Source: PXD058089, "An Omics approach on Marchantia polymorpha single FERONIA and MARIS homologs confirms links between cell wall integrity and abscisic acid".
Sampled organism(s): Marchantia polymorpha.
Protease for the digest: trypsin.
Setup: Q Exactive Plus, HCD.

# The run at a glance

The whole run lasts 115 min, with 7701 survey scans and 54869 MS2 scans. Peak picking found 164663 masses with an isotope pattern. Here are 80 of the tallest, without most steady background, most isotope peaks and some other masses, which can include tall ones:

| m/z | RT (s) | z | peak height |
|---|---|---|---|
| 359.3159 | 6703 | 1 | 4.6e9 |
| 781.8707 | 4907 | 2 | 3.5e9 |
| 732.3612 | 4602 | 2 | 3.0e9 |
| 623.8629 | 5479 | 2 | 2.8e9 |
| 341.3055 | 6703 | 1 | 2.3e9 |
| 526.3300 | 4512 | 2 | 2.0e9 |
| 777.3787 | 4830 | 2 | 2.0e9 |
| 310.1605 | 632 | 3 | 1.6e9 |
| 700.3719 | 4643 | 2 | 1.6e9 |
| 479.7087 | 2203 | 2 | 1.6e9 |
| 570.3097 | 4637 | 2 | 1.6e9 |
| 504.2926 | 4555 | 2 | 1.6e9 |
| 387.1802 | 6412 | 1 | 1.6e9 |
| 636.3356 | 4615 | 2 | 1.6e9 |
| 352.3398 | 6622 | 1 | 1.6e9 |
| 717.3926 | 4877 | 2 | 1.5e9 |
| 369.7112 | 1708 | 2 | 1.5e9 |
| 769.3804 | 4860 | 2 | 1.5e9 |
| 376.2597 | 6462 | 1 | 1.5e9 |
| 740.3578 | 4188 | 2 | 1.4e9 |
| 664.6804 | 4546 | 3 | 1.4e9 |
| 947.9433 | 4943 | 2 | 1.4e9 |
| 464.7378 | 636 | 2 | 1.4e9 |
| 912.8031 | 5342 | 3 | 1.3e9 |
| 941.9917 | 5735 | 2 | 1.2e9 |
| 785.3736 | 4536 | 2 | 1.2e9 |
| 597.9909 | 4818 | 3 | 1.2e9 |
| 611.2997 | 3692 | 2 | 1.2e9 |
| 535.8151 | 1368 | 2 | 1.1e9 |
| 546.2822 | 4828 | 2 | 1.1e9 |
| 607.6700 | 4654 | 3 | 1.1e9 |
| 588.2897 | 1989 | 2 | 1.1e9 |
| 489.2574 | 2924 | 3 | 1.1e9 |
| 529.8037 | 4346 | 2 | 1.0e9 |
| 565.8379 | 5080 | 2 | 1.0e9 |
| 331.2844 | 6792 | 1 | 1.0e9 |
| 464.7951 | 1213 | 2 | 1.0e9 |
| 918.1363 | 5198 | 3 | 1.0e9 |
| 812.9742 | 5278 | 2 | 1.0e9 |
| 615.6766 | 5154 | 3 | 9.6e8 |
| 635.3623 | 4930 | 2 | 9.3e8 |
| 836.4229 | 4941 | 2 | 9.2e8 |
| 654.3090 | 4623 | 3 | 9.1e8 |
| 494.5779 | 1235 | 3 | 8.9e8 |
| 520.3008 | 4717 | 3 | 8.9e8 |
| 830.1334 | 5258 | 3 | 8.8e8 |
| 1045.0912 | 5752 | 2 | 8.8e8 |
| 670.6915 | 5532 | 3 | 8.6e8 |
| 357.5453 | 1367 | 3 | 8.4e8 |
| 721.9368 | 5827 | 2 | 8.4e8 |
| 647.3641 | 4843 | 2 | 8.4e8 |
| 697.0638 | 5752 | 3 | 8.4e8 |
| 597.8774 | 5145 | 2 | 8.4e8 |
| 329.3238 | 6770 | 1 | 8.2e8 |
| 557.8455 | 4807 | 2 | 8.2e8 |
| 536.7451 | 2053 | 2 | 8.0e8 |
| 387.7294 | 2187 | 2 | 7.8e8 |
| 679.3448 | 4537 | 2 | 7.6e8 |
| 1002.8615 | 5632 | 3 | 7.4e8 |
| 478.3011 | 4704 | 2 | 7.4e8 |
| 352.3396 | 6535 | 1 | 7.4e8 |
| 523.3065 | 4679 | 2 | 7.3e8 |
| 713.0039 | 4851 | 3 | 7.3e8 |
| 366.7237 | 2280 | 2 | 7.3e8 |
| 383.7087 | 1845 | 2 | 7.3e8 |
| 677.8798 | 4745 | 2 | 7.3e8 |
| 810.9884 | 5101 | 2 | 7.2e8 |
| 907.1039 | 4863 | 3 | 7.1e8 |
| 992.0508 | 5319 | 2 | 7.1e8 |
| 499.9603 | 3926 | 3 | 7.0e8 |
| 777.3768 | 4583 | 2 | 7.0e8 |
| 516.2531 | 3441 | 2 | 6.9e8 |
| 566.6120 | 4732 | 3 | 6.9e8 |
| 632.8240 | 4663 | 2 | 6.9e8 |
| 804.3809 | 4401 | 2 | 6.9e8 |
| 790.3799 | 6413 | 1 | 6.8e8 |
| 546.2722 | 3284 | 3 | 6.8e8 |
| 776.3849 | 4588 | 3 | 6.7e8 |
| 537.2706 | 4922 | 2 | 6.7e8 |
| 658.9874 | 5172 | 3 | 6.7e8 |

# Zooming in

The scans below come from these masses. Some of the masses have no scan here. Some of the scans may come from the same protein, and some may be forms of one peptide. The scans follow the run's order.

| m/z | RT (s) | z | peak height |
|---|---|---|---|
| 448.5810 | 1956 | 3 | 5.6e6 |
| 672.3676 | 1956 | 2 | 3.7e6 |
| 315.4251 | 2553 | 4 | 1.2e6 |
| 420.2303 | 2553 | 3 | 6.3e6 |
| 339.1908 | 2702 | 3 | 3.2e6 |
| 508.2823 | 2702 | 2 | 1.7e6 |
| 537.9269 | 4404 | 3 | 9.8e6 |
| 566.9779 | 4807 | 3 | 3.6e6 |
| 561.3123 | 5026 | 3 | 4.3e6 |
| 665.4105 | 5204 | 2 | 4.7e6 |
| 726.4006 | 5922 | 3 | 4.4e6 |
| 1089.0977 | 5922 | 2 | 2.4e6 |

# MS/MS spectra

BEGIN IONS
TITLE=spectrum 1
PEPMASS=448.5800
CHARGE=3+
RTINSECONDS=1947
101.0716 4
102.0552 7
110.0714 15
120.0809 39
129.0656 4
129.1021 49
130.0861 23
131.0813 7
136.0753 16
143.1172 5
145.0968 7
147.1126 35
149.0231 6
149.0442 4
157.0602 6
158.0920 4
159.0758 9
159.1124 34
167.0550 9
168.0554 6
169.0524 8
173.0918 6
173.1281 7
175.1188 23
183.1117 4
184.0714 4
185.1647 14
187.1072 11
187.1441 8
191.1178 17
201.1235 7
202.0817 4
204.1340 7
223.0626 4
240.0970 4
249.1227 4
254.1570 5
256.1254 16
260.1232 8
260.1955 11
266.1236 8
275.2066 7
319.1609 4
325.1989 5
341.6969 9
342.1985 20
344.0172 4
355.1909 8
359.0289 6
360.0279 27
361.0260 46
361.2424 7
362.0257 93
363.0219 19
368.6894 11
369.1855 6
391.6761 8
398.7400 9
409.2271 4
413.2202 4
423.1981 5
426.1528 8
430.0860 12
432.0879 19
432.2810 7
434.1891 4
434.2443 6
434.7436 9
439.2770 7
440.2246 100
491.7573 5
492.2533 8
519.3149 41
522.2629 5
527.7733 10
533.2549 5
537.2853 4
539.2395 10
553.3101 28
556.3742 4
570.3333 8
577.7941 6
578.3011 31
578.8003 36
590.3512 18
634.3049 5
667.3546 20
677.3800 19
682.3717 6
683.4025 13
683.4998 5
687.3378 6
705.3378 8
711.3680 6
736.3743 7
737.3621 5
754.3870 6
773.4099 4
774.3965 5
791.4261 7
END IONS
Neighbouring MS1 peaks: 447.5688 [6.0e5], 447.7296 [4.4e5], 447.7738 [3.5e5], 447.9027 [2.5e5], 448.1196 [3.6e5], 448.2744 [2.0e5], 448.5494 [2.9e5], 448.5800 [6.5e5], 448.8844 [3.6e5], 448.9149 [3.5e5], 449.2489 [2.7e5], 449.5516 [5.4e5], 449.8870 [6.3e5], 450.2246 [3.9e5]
Sequence: RPADINSASATIK [0.99]
Assignments: b4 at 440.2246 | y1-18 at 129.1021 | y5 at 519.3149 | y1 at 147.1126 | b5 at 553.3101 | y1-17 at 130.0861 | b6 at 667.3546 | y7 at 677.3800 | y6 at 590.3512 | b7-18^2+ at 368.6894 | y2 at 260.1955 | b10^2+ at 492.2533 | int(SAT) at 260.1232 | y4 at 432.2810 | b7-18 at 736.3743 | y3 at 361.2424 | y8 at 791.4261 | b7 at 754.3870 | b7-17^2+ at 369.1855 | b3 at 325.1989 | b2 at 254.1570 | y8-17 at 774.3965 | b4-17 at 423.1981 | b7-17 at 737.3621 | y8-18 at 773.4099 | y11-17^2+ at 537.2853 | b8^2+ at 413.2202

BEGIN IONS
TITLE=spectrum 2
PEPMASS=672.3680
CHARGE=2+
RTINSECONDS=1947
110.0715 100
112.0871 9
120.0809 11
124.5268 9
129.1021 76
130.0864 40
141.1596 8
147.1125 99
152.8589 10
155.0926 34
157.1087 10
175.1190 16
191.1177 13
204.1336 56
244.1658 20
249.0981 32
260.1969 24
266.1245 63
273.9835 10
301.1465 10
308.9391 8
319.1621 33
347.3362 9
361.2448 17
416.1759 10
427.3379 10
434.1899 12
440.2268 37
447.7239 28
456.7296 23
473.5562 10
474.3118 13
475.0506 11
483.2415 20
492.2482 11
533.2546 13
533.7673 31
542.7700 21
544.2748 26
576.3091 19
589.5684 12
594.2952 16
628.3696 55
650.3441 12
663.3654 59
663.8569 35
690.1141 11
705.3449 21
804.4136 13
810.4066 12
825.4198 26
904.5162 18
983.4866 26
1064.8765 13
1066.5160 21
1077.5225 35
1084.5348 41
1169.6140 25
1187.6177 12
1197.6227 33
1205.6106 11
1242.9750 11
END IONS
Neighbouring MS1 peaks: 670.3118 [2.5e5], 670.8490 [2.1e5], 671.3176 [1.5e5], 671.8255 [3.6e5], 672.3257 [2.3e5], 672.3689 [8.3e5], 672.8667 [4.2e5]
Same neutral mass as scan 1, in a different charge state and at about the same time. Shared peaks include that scan's b4, b10^2+, y1, y2 and y3.
Sequence: RPADINSASATIK [0.99]
Assignments: y1 at 147.1125 | y1-18 at 129.1021 | prec-18^2+ at 663.3654 | b11 at 1084.5348 | y1-17 at 130.0864 | b4 at 440.2268 | prec-17^2+ at 663.8569 | b12 at 1197.6227 | b11-18^2+ at 533.7673 | b9-18^2+ at 447.7239 | b8 at 825.4198 | b10 at 983.4866 | y12-18 at 1169.6140 | y2 at 260.1969 | b9^2+ at 456.7296 | b11^2+ at 542.7700 | b11-18 at 1066.5160 | b10-18^2+ at 483.2415 | y9 at 904.5162 | y3 at 361.2448 | y12 at 1187.6177 | b10^2+ at 492.2482 | immonium R-17 at 112.0871

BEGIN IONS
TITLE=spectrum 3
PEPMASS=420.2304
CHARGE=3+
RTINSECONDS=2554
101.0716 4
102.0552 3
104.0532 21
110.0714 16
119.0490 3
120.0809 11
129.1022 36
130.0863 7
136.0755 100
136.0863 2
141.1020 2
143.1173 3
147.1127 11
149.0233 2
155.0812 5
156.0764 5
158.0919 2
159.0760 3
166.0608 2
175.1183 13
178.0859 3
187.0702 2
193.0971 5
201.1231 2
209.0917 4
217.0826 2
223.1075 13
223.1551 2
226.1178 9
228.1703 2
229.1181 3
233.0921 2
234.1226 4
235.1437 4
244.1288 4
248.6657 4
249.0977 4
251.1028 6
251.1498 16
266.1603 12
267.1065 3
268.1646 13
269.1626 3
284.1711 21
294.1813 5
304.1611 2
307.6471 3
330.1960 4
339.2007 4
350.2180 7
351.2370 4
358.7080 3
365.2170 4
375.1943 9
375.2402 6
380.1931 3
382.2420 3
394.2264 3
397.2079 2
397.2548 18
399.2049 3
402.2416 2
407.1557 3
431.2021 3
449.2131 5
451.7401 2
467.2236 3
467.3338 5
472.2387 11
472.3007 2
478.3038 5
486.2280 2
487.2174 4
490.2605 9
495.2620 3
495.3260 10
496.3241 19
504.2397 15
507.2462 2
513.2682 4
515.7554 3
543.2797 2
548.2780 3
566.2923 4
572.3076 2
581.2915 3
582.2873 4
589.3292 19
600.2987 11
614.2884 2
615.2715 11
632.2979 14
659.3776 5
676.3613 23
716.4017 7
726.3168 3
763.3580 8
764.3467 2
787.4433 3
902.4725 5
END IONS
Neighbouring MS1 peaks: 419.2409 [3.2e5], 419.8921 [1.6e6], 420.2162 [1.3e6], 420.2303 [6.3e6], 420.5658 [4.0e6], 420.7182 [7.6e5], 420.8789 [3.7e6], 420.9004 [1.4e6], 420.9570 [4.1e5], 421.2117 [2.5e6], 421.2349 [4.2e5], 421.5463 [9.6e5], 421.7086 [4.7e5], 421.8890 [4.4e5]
Sequence: DKIDAGYVLHK [0.99]
Assignments: immonium Y at 136.0755 | y1-18 at 129.1022 | y2 at 284.1711 | y4 at 496.3241 | y3 at 397.2548 | immonium H at 110.0714 | y2-18 at 266.1603 | b6 at 600.2987 | b4 at 472.2387 | y1 at 147.1127 | b2-18 at 226.1178 | b7 at 763.3580 | y1-17 at 130.0863 | int(VLH) at 350.2180 | y6 at 716.4017 | y8 at 902.4725 | y4^2+ at 248.6657 | b6-18 at 582.2873 | b3-18 at 339.2007 | b2 at 244.1288 | y5^2+ at 330.1960 | y6^2+ at 358.7080 | y7 at 787.4433 | y7^2+ at 394.2264 | b10-17^2+ at 548.2780 | int(DAGY) at 407.1557 | b5 at 543.2797 | y8^2+ at 451.7401 | a6 at 572.3076

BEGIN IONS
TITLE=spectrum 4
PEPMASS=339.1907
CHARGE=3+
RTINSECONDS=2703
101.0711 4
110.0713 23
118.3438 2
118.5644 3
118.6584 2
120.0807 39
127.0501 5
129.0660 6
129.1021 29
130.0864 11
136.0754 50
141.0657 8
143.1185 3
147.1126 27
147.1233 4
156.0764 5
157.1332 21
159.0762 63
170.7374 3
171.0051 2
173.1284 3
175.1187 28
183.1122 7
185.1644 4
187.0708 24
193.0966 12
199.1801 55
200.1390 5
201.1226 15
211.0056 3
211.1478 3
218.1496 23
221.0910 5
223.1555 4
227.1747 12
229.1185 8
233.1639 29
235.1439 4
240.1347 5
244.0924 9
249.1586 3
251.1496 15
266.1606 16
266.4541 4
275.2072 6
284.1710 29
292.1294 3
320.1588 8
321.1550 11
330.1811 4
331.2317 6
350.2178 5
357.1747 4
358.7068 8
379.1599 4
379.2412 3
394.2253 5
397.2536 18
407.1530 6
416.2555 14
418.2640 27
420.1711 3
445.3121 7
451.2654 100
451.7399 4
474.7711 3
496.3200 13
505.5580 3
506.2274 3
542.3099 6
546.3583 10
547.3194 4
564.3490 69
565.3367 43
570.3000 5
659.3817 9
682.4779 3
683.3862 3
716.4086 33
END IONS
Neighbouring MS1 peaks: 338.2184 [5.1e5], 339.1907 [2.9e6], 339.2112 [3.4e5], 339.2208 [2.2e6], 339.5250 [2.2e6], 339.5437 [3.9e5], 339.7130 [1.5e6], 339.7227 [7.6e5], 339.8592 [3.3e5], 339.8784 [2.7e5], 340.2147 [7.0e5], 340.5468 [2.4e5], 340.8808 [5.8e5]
Compared with scan 3, this peptide measures about 243.12 Da lighter. The peaks in common include that scan's y1, y2, y3, y4, y6, y6^2+, y7^2+ and y8^2+. Shifted by that mass: scan 3's b4 to 229.1185 (b2 here), b6 to 357.1747 (b4 here).
Sequence: IDAGYVLHK [0.99]
Assignments: immonium Y at 136.0754 | y6 at 716.4086 | y1-18 at 129.1021 | y2 at 284.1710 | y1 at 147.1126 | immonium H at 110.0713 | y3 at 397.2536 | y2-18 at 266.1606 | a2 at 201.1226 | y4 at 496.3200 | y1-17 at 130.0864 | int(DAG) at 244.0924 | y5 at 659.3817 | y6^2+ at 358.7068 | int(GYV) at 320.1588 | b2 at 229.1185 | int(DAGY) at 407.1530 | y7^2+ at 394.2253 | int(VLH) at 350.2178 | y8^2+ at 451.7399 | b4 at 357.1747 | y3-18 at 379.2412 | int(AGY) at 292.1294

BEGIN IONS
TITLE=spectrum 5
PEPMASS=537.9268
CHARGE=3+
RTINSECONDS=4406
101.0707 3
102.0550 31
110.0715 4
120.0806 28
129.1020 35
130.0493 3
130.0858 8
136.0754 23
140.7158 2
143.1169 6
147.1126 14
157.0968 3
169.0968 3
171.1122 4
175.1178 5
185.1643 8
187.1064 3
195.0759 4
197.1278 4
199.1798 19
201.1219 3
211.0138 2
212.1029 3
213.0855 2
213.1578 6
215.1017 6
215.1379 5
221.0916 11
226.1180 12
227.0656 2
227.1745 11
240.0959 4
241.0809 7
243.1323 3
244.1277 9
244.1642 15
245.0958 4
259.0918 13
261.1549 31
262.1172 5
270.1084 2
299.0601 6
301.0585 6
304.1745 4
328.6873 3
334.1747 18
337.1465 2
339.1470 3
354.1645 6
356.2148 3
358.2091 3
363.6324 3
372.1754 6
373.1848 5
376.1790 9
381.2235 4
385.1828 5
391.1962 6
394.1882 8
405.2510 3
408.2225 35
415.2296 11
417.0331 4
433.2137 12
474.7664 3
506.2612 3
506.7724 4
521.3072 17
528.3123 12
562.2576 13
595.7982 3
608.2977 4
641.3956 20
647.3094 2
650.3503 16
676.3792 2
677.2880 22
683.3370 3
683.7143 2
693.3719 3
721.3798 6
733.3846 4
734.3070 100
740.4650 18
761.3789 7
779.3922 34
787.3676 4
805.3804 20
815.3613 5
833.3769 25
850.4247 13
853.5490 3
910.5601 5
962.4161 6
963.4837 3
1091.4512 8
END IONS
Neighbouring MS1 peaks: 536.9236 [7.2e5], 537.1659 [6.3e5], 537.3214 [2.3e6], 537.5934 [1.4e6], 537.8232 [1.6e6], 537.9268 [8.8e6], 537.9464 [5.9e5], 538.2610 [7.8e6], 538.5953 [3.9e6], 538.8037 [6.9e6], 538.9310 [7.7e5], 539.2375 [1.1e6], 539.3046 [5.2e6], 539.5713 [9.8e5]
Sequence: RFEEDGVEEIFNK [0.99]
Assignments: b6 at 734.3070 | y1-18 at 129.1020 | y3 at 408.2225 | y6 at 779.3922 | immonium E at 102.0550 | y2 at 261.1549 | immonium F at 120.0806 | b7 at 833.3769 | b5 at 677.2880 | a7 at 805.3804 | y4 at 521.3072 | y5 at 650.3503 | y1 at 147.1126 | int(EE) at 259.0918 | b4 at 562.2576 | b3 at 433.2137 | y2-17 at 244.1277 | y1-17 at 130.0858 | b9 at 1091.4512 | int(EE-18) at 241.0809 | y6-18 at 761.3789 | b8 at 962.4161 | int(EEI) at 372.1754 | int(EEI-18) at 354.1645 | y3-17 at 391.1962 | b7-18 at 815.3613 | int(FN) at 262.1172 | int(EI-28) at 215.1379 | b2 at 304.1745 | b5^2+ at 339.1470 | int(GV) at 157.0968 | int(EI) at 243.1323

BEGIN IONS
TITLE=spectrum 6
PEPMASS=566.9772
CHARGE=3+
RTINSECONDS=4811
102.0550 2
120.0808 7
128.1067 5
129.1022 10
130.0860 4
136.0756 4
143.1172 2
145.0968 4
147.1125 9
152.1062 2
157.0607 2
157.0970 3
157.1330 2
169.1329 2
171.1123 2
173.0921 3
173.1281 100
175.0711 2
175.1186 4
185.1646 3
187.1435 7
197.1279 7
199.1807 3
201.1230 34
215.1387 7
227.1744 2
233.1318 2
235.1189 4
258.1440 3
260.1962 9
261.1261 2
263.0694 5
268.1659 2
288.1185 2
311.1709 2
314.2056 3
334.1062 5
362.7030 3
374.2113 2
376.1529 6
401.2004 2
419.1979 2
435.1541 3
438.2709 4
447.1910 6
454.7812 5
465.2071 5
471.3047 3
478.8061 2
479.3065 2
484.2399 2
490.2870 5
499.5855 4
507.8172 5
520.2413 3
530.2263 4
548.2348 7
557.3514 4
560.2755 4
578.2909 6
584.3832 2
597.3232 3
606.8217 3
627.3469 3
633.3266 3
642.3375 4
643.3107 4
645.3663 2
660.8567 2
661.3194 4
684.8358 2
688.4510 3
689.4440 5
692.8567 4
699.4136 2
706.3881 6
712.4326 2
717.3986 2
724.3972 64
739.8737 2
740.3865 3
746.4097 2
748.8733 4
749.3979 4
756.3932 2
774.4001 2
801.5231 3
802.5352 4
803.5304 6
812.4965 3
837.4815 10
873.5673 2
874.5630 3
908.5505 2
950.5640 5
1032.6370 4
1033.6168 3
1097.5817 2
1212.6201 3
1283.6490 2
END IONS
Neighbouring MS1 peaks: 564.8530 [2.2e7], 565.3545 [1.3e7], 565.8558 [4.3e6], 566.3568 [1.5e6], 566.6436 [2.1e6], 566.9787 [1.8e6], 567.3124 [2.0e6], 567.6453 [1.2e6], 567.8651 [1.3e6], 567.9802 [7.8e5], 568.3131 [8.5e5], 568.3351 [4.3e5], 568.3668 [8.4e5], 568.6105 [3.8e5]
Sequence: SILTADM(ox)LIPHTELK via the M+1 peak [0.99]
Assignments: a2 at 173.1281 | y6 at 724.3972 | b2 at 201.1230 | y7 at 837.4815 | y1-18 at 129.1022 | y1 at 147.1125 | y2 at 260.1962 | int(LT-18) at 197.1279 | int(LT) at 215.1387 | int(LT-28) at 187.1435 | int(DM(ox)L) at 376.1529 | y6-18 at 706.3881 | int(ADM(ox)L) at 447.1910 | int(PHTEL) at 578.2909 | int(DM(ox)) at 263.0694 | y4 at 490.2870 | int(ADM(ox)) at 334.1062 | y8 at 950.5640 | int(PHTE) at 465.2071 | y12^2+ at 692.8567 | int(TA-28) at 145.0968 | y11^2+ at 642.3375 | y1-17 at 130.0860 | int(PH) at 235.1189 | y13^2+ at 749.3979 | y11-18^2+ at 633.3266 | int(TA) at 173.0921 | int(IL-28) at 199.1807 | b3 at 314.2056 | y6^2+ at 362.7030 | y5 at 627.3469 | y10 at 1212.6201 | y10^2+ at 606.8217 | y13-18^2+ at 740.3865 | int(TADM(ox)) at 435.1541 | int(TAD) at 288.1185 | int(M(ox)L) at 261.1261 | y12-64^2+ at 660.8567 | y9 at 1097.5817 | int(LTAD) at 401.2004 | int(IL) at 227.1744 | y13-64^2+ at 717.3986 | int(M(ox)LI) at 374.2113 | y11 at 1283.6490 | immonium E at 102.0550 | int(M(ox)L-28) at 233.1318

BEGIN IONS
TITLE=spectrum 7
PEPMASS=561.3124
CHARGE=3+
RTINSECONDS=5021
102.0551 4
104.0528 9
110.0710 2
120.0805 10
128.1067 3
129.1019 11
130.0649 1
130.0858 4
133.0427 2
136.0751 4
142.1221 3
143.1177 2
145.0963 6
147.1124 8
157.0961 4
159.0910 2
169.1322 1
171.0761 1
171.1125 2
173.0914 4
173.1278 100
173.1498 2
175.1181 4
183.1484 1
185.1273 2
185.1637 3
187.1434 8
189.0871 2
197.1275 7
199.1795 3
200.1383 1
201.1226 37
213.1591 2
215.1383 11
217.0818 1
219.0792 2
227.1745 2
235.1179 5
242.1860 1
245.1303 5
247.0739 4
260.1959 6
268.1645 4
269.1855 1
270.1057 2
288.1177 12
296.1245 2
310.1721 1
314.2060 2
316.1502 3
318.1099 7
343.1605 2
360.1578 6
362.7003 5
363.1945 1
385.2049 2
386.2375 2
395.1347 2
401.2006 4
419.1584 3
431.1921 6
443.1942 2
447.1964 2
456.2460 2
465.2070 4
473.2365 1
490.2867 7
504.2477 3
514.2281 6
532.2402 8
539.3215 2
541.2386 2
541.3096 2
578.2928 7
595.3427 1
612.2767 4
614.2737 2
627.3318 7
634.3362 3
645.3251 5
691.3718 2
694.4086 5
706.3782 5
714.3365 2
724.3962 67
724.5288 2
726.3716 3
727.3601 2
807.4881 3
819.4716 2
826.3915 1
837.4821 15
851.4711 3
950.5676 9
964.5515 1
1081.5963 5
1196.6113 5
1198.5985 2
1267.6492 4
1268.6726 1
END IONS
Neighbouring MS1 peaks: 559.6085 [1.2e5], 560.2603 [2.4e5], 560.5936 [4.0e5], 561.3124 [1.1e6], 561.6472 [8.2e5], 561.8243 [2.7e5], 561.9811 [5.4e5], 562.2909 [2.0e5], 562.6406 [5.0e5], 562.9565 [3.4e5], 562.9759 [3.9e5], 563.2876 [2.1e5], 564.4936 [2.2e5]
Sequence: SILTADMLIPHTELK [0.99]
Assignments: a2 at 173.1278 | y6 at 724.3962 | b2 at 201.1226 | y7 at 837.4821 | int(TAD) at 288.1177 | y1-18 at 129.1019 | int(LT) at 215.1383 | immonium M at 104.0528 | y8 at 950.5676 | y1 at 147.1124 | int(LT-28) at 187.1434 | y4 at 490.2867 | int(PHTEL) at 578.2928 | int(ADM) at 318.1099 | int(LT-18) at 197.1275 | int(TA-28) at 145.0963 | y2 at 260.1959 | int(DML) at 360.1578 | int(ADML) at 431.1921 | y6^2+ at 362.7003 | y6-18 at 706.3782 | int(ML) at 245.1303 | int(PH) at 235.1179 | y9 at 1081.5963 | y10 at 1196.6113 | int(TA) at 173.0914 | int(LTAD) at 401.2006 | y1-17 at 130.0858 | y11 at 1267.6492 | immonium E at 102.0551 | int(DM) at 247.0739 | int(PHTE) at 465.2070 | int(IL-28) at 199.1795 | int(TADM) at 419.1584 | y11^2+ at 634.3362 | b3 at 314.2060 | y7-18 at 819.4716 | y9^2+ at 541.3096 | immonium H at 110.0710 | int(IL) at 227.1745 | int(DM-28) at 219.0792 | b7-18 at 714.3365 | int(TAD-18) at 270.1057 | y2-18 at 242.1860

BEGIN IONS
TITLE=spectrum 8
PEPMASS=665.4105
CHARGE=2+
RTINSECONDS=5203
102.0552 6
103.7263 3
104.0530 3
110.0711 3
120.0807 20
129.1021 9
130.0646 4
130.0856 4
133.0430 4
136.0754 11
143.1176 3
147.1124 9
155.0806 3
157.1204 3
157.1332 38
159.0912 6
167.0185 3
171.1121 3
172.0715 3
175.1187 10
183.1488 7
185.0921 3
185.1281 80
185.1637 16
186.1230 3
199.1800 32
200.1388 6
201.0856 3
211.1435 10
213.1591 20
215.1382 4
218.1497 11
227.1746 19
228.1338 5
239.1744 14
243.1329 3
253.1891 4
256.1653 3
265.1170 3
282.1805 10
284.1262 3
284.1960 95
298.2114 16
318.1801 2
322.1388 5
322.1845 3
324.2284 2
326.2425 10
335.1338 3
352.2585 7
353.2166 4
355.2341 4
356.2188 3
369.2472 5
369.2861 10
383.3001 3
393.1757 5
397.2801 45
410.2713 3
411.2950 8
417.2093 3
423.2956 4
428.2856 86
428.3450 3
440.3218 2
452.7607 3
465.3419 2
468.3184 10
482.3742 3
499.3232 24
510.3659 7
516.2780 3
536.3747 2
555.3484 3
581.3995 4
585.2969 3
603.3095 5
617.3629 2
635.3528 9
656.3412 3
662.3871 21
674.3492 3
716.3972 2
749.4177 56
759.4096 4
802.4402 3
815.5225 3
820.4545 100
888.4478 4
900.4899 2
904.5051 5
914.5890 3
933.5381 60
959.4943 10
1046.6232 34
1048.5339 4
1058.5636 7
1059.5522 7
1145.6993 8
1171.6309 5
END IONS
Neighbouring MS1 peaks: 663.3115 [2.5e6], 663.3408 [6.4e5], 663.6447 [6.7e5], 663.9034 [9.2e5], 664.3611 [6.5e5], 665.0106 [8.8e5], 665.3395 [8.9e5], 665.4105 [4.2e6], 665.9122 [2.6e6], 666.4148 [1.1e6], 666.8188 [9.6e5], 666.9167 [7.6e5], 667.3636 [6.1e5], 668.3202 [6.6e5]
Sequence: ALVLLASYAPLAK [0.99]
Assignments: y8 at 820.4545 | b3 at 284.1960 | y4 at 428.2856 | b2 at 185.1281 | y9 at 933.5381 | y7 at 749.4177 | b4 at 397.2801 | a2 at 157.1332 | y10 at 1046.6232 | int(LL-28) at 199.1800 | y5 at 499.3232 | y6 at 662.3871 | int(LV) at 213.1591 | int(LL) at 227.1746 | int(LV-28) at 185.1637 | int(LLA) at 298.2114 | immonium Y at 136.0754 | y2 at 218.1497 | int(PL) at 211.1435 | a4 at 369.2861 | int(LVL) at 326.2425 | int(APL) at 282.1805 | y1-18 at 129.1021 | y1 at 147.1124 | y11 at 1145.6993 | b5 at 510.3659 | int(PL-28) at 183.1488 | y2-18 at 200.1388 | int(ASYA) at 393.1757 | int(ASY) at 322.1388 | y1-17 at 130.0856 | b6 at 581.3995 | int(APLA) at 353.2166 | y8-18 at 802.4402

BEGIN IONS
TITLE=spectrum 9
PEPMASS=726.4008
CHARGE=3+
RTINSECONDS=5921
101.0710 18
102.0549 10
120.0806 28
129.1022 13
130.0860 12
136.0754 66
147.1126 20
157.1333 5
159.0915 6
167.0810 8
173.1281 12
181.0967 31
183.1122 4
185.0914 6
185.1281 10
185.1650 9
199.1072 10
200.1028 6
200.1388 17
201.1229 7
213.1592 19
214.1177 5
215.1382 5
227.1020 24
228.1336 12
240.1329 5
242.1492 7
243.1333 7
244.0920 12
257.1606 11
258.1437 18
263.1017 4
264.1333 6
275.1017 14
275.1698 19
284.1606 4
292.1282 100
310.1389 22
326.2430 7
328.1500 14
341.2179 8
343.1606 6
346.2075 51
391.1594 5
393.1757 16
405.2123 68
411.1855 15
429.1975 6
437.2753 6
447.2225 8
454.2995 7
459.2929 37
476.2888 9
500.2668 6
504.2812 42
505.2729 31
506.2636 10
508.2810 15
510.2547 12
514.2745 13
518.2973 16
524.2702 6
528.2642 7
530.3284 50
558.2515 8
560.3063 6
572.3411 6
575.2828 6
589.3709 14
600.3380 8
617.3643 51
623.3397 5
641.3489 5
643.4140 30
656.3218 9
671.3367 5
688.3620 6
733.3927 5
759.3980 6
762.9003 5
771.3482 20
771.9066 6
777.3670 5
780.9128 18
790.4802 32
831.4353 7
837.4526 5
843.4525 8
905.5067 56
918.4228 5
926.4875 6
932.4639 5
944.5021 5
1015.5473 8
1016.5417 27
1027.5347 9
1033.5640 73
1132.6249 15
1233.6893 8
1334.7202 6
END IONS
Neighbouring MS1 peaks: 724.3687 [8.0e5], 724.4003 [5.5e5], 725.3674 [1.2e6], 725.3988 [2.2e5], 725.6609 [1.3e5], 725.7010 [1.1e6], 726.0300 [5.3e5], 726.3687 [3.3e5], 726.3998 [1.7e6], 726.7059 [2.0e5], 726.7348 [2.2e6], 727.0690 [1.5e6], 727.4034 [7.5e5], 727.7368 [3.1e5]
Sequence: YQLVLPETTVQDFLALAQK [0.99]
Assignments: b2 at 292.1282 | y9 at 1033.5640 | b3 at 405.2123 | immonium Y at 136.0754 | y8 at 905.5067 | y3 at 346.2075 | b5 at 617.3643 | y5 at 530.3284 | b4 at 504.2812 | y4 at 459.2929 | y7 at 790.4802 | y6 at 643.4140 | immonium F at 120.0806 | y9-17 at 1016.5417 | int(PE) at 227.1020 | int(PET-18) at 310.1389 | y1 at 147.1126 | int(LV) at 213.1592 | y2 at 275.1698 | y14^2+ at 780.9128 | y2-17 at 258.1437 | immonium Q at 101.0710 | int(VQ-28) at 200.1388 | y10 at 1132.6249 | y9-18^2+ at 508.2810 | a5 at 589.3709 | b2-17 at 275.1017 | int(PET) at 328.1500 | y1-18 at 129.1022 | y1-17 at 130.0860 | int(TV-28) at 173.1281 | int(VQ) at 228.1336 | int(QD) at 244.0920 | y2-18 at 257.1606 | int(LA) at 185.1281 | immonium E at 102.0549 | int(PE-28) at 199.1072 | b9-18 at 1027.5347 | a4 at 476.2888 | int(LV-28) at 185.1650 | int(PETTVQ) at 656.3218 | y9-18 at 1015.5473 | y11 at 1233.6893 | b7 at 843.4525 | int(DFLA) at 447.2225 | int(QLV) at 341.2179 | b5-17 at 600.3380 | int(QLVL) at 454.2995 | int(TV) at 201.1229 | int(LVL) at 326.2430 | int(PETTV) at 528.2642 | int(QL) at 242.1492 | int(VQD) at 343.1606 | y12 at 1334.7202 | b8-18 at 926.4875 | a2 at 264.1333 | int(PETT) at 429.1975 | y14-18^2+ at 771.9066 | int(AQ) at 200.1028 | int(LA-28) at 157.1333 | b8 at 944.5021 | int(QDF) at 391.1594 | y15^2+ at 837.4526 | int(TV-18) at 183.1122 | int(DF) at 263.1017

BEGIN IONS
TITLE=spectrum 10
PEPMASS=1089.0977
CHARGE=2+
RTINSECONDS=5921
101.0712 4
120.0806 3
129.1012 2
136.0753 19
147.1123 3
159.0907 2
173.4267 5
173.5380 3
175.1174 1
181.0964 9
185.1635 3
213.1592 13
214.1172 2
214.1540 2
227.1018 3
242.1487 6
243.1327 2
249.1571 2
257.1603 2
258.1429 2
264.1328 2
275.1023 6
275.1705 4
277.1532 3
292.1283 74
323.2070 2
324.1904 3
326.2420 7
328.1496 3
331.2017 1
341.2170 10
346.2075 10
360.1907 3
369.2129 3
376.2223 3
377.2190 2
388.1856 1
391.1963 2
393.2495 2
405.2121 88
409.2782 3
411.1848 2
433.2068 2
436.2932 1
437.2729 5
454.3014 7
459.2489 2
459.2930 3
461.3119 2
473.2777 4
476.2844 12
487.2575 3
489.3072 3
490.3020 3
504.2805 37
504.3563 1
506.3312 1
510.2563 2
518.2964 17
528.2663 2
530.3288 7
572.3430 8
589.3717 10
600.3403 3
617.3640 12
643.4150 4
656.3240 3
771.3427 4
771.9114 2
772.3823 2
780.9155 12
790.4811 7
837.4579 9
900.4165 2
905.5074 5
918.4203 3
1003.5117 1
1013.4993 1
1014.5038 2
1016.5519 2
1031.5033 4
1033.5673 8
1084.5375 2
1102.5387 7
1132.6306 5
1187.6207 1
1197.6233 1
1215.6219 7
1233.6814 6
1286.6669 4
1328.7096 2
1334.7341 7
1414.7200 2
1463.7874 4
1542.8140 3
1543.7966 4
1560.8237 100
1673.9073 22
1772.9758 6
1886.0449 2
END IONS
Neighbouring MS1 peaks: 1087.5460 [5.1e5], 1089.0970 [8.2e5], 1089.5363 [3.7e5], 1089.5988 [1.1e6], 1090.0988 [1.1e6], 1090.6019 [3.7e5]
Same neutral mass as scan 9, in a different charge state and at about the same time. The peaks in common include scan 9's y7, y8, y9, y10, y11, y12, y14^2+ and y15^2+.
Sequence: YQLVLPETTVQDFLALAQK [0.99]
Assignments: y14 at 1560.8237 | b3 at 405.2121 | b2 at 292.1283 | b4 at 504.2805 | y15 at 1673.9073 | immonium Y at 136.0753 | int(LV) at 213.1592 | a4 at 476.2844 | b5 at 617.3640 | y14^2+ at 780.9155 | a5 at 589.3717 | int(QLV) at 341.2170 | y3 at 346.2075 | y15^2+ at 837.4579 | y9 at 1033.5673 | y5 at 530.3288 | int(QLVL) at 454.3014 | y7 at 790.4811 | y12 at 1334.7341 | int(LVL) at 326.2420 | int(QL) at 242.1487 | b2-17 at 275.1023 | y16 at 1772.9758 | y11 at 1233.6814 | y8 at 905.5074 | y10 at 1132.6306 | y6 at 643.4150 | immonium Q at 101.0712 | y14-17 at 1543.7966 | y2 at 275.1705 | y4 at 459.2930 | b4-17 at 487.2575 | b5-17 at 600.3403 | int(LV-28) at 185.1635 | y1 at 147.1123 | int(PE) at 227.1018 | immonium F at 120.0806 | y14-18 at 1542.8140 | int(PET) at 328.1496 | int(PETTVQ) at 656.3240 | int(PETTV) at 528.2663 | y17 at 1886.0449 | a2 at 264.1328 | int(QL-28) at 214.1540 | y2-17 at 258.1429 | y1-18 at 129.1012 | y14-18^2+ at 771.9114 | a3 at 377.2190 | y2-18 at 257.1603 | b3-17 at 388.1856

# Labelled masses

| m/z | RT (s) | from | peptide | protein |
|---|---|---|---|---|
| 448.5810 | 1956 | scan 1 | RPADINSASATIK | RING-type E3 ubiquitin transferase (A0AAF6BMB9) |
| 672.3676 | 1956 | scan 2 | RPADINSASATIK | RING-type E3 ubiquitin transferase (A0AAF6BMB9) |
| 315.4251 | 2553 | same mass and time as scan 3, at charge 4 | DKIDAGYVLHK | RING-type E3 ubiquitin transferase (A0AAF6BMB9) |
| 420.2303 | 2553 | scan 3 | DKIDAGYVLHK | RING-type E3 ubiquitin transferase (A0AAF6BMB9) |
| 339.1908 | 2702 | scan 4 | IDAGYVLHK | RING-type E3 ubiquitin transferase (A0AAF6BMB9) |
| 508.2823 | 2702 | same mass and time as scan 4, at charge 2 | IDAGYVLHK | RING-type E3 ubiquitin transferase (A0AAF6BMB9) |
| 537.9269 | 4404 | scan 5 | RFEEDGVEEIFNK | RING-type E3 ubiquitin transferase (A0AAF6BMB9) |
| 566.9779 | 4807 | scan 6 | SILTADM(ox)LIPHTELK via the M+1 peak | RING-type E3 ubiquitin transferase (A0AAF6BMB9) |
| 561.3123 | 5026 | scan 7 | SILTADMLIPHTELK | RING-type E3 ubiquitin transferase (A0AAF6BMB9) |
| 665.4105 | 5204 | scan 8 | ALVLLASYAPLAK | RING-type E3 ubiquitin transferase (A0AAF6BMB9) |
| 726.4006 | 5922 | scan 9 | YQLVLPETTVQDFLALAQK | RING-type E3 ubiquitin transferase (A0AAF6BMB9) |
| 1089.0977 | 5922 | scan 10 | YQLVLPETTVQDFLALAQK | RING-type E3 ubiquitin transferase (A0AAF6BMB9) |

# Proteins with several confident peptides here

- Scans 1, 2, 3, 4, 5, 6, 7, 8, 9 and 10: 7 peptides of RING-type E3 ubiquitin transferase (Mp_6g01260, A0AAF6BMB9). These scans cover residues 189-201, 225-237, 297-309, 389-399, 919-937 and 1001-1015 of its 1027 residues.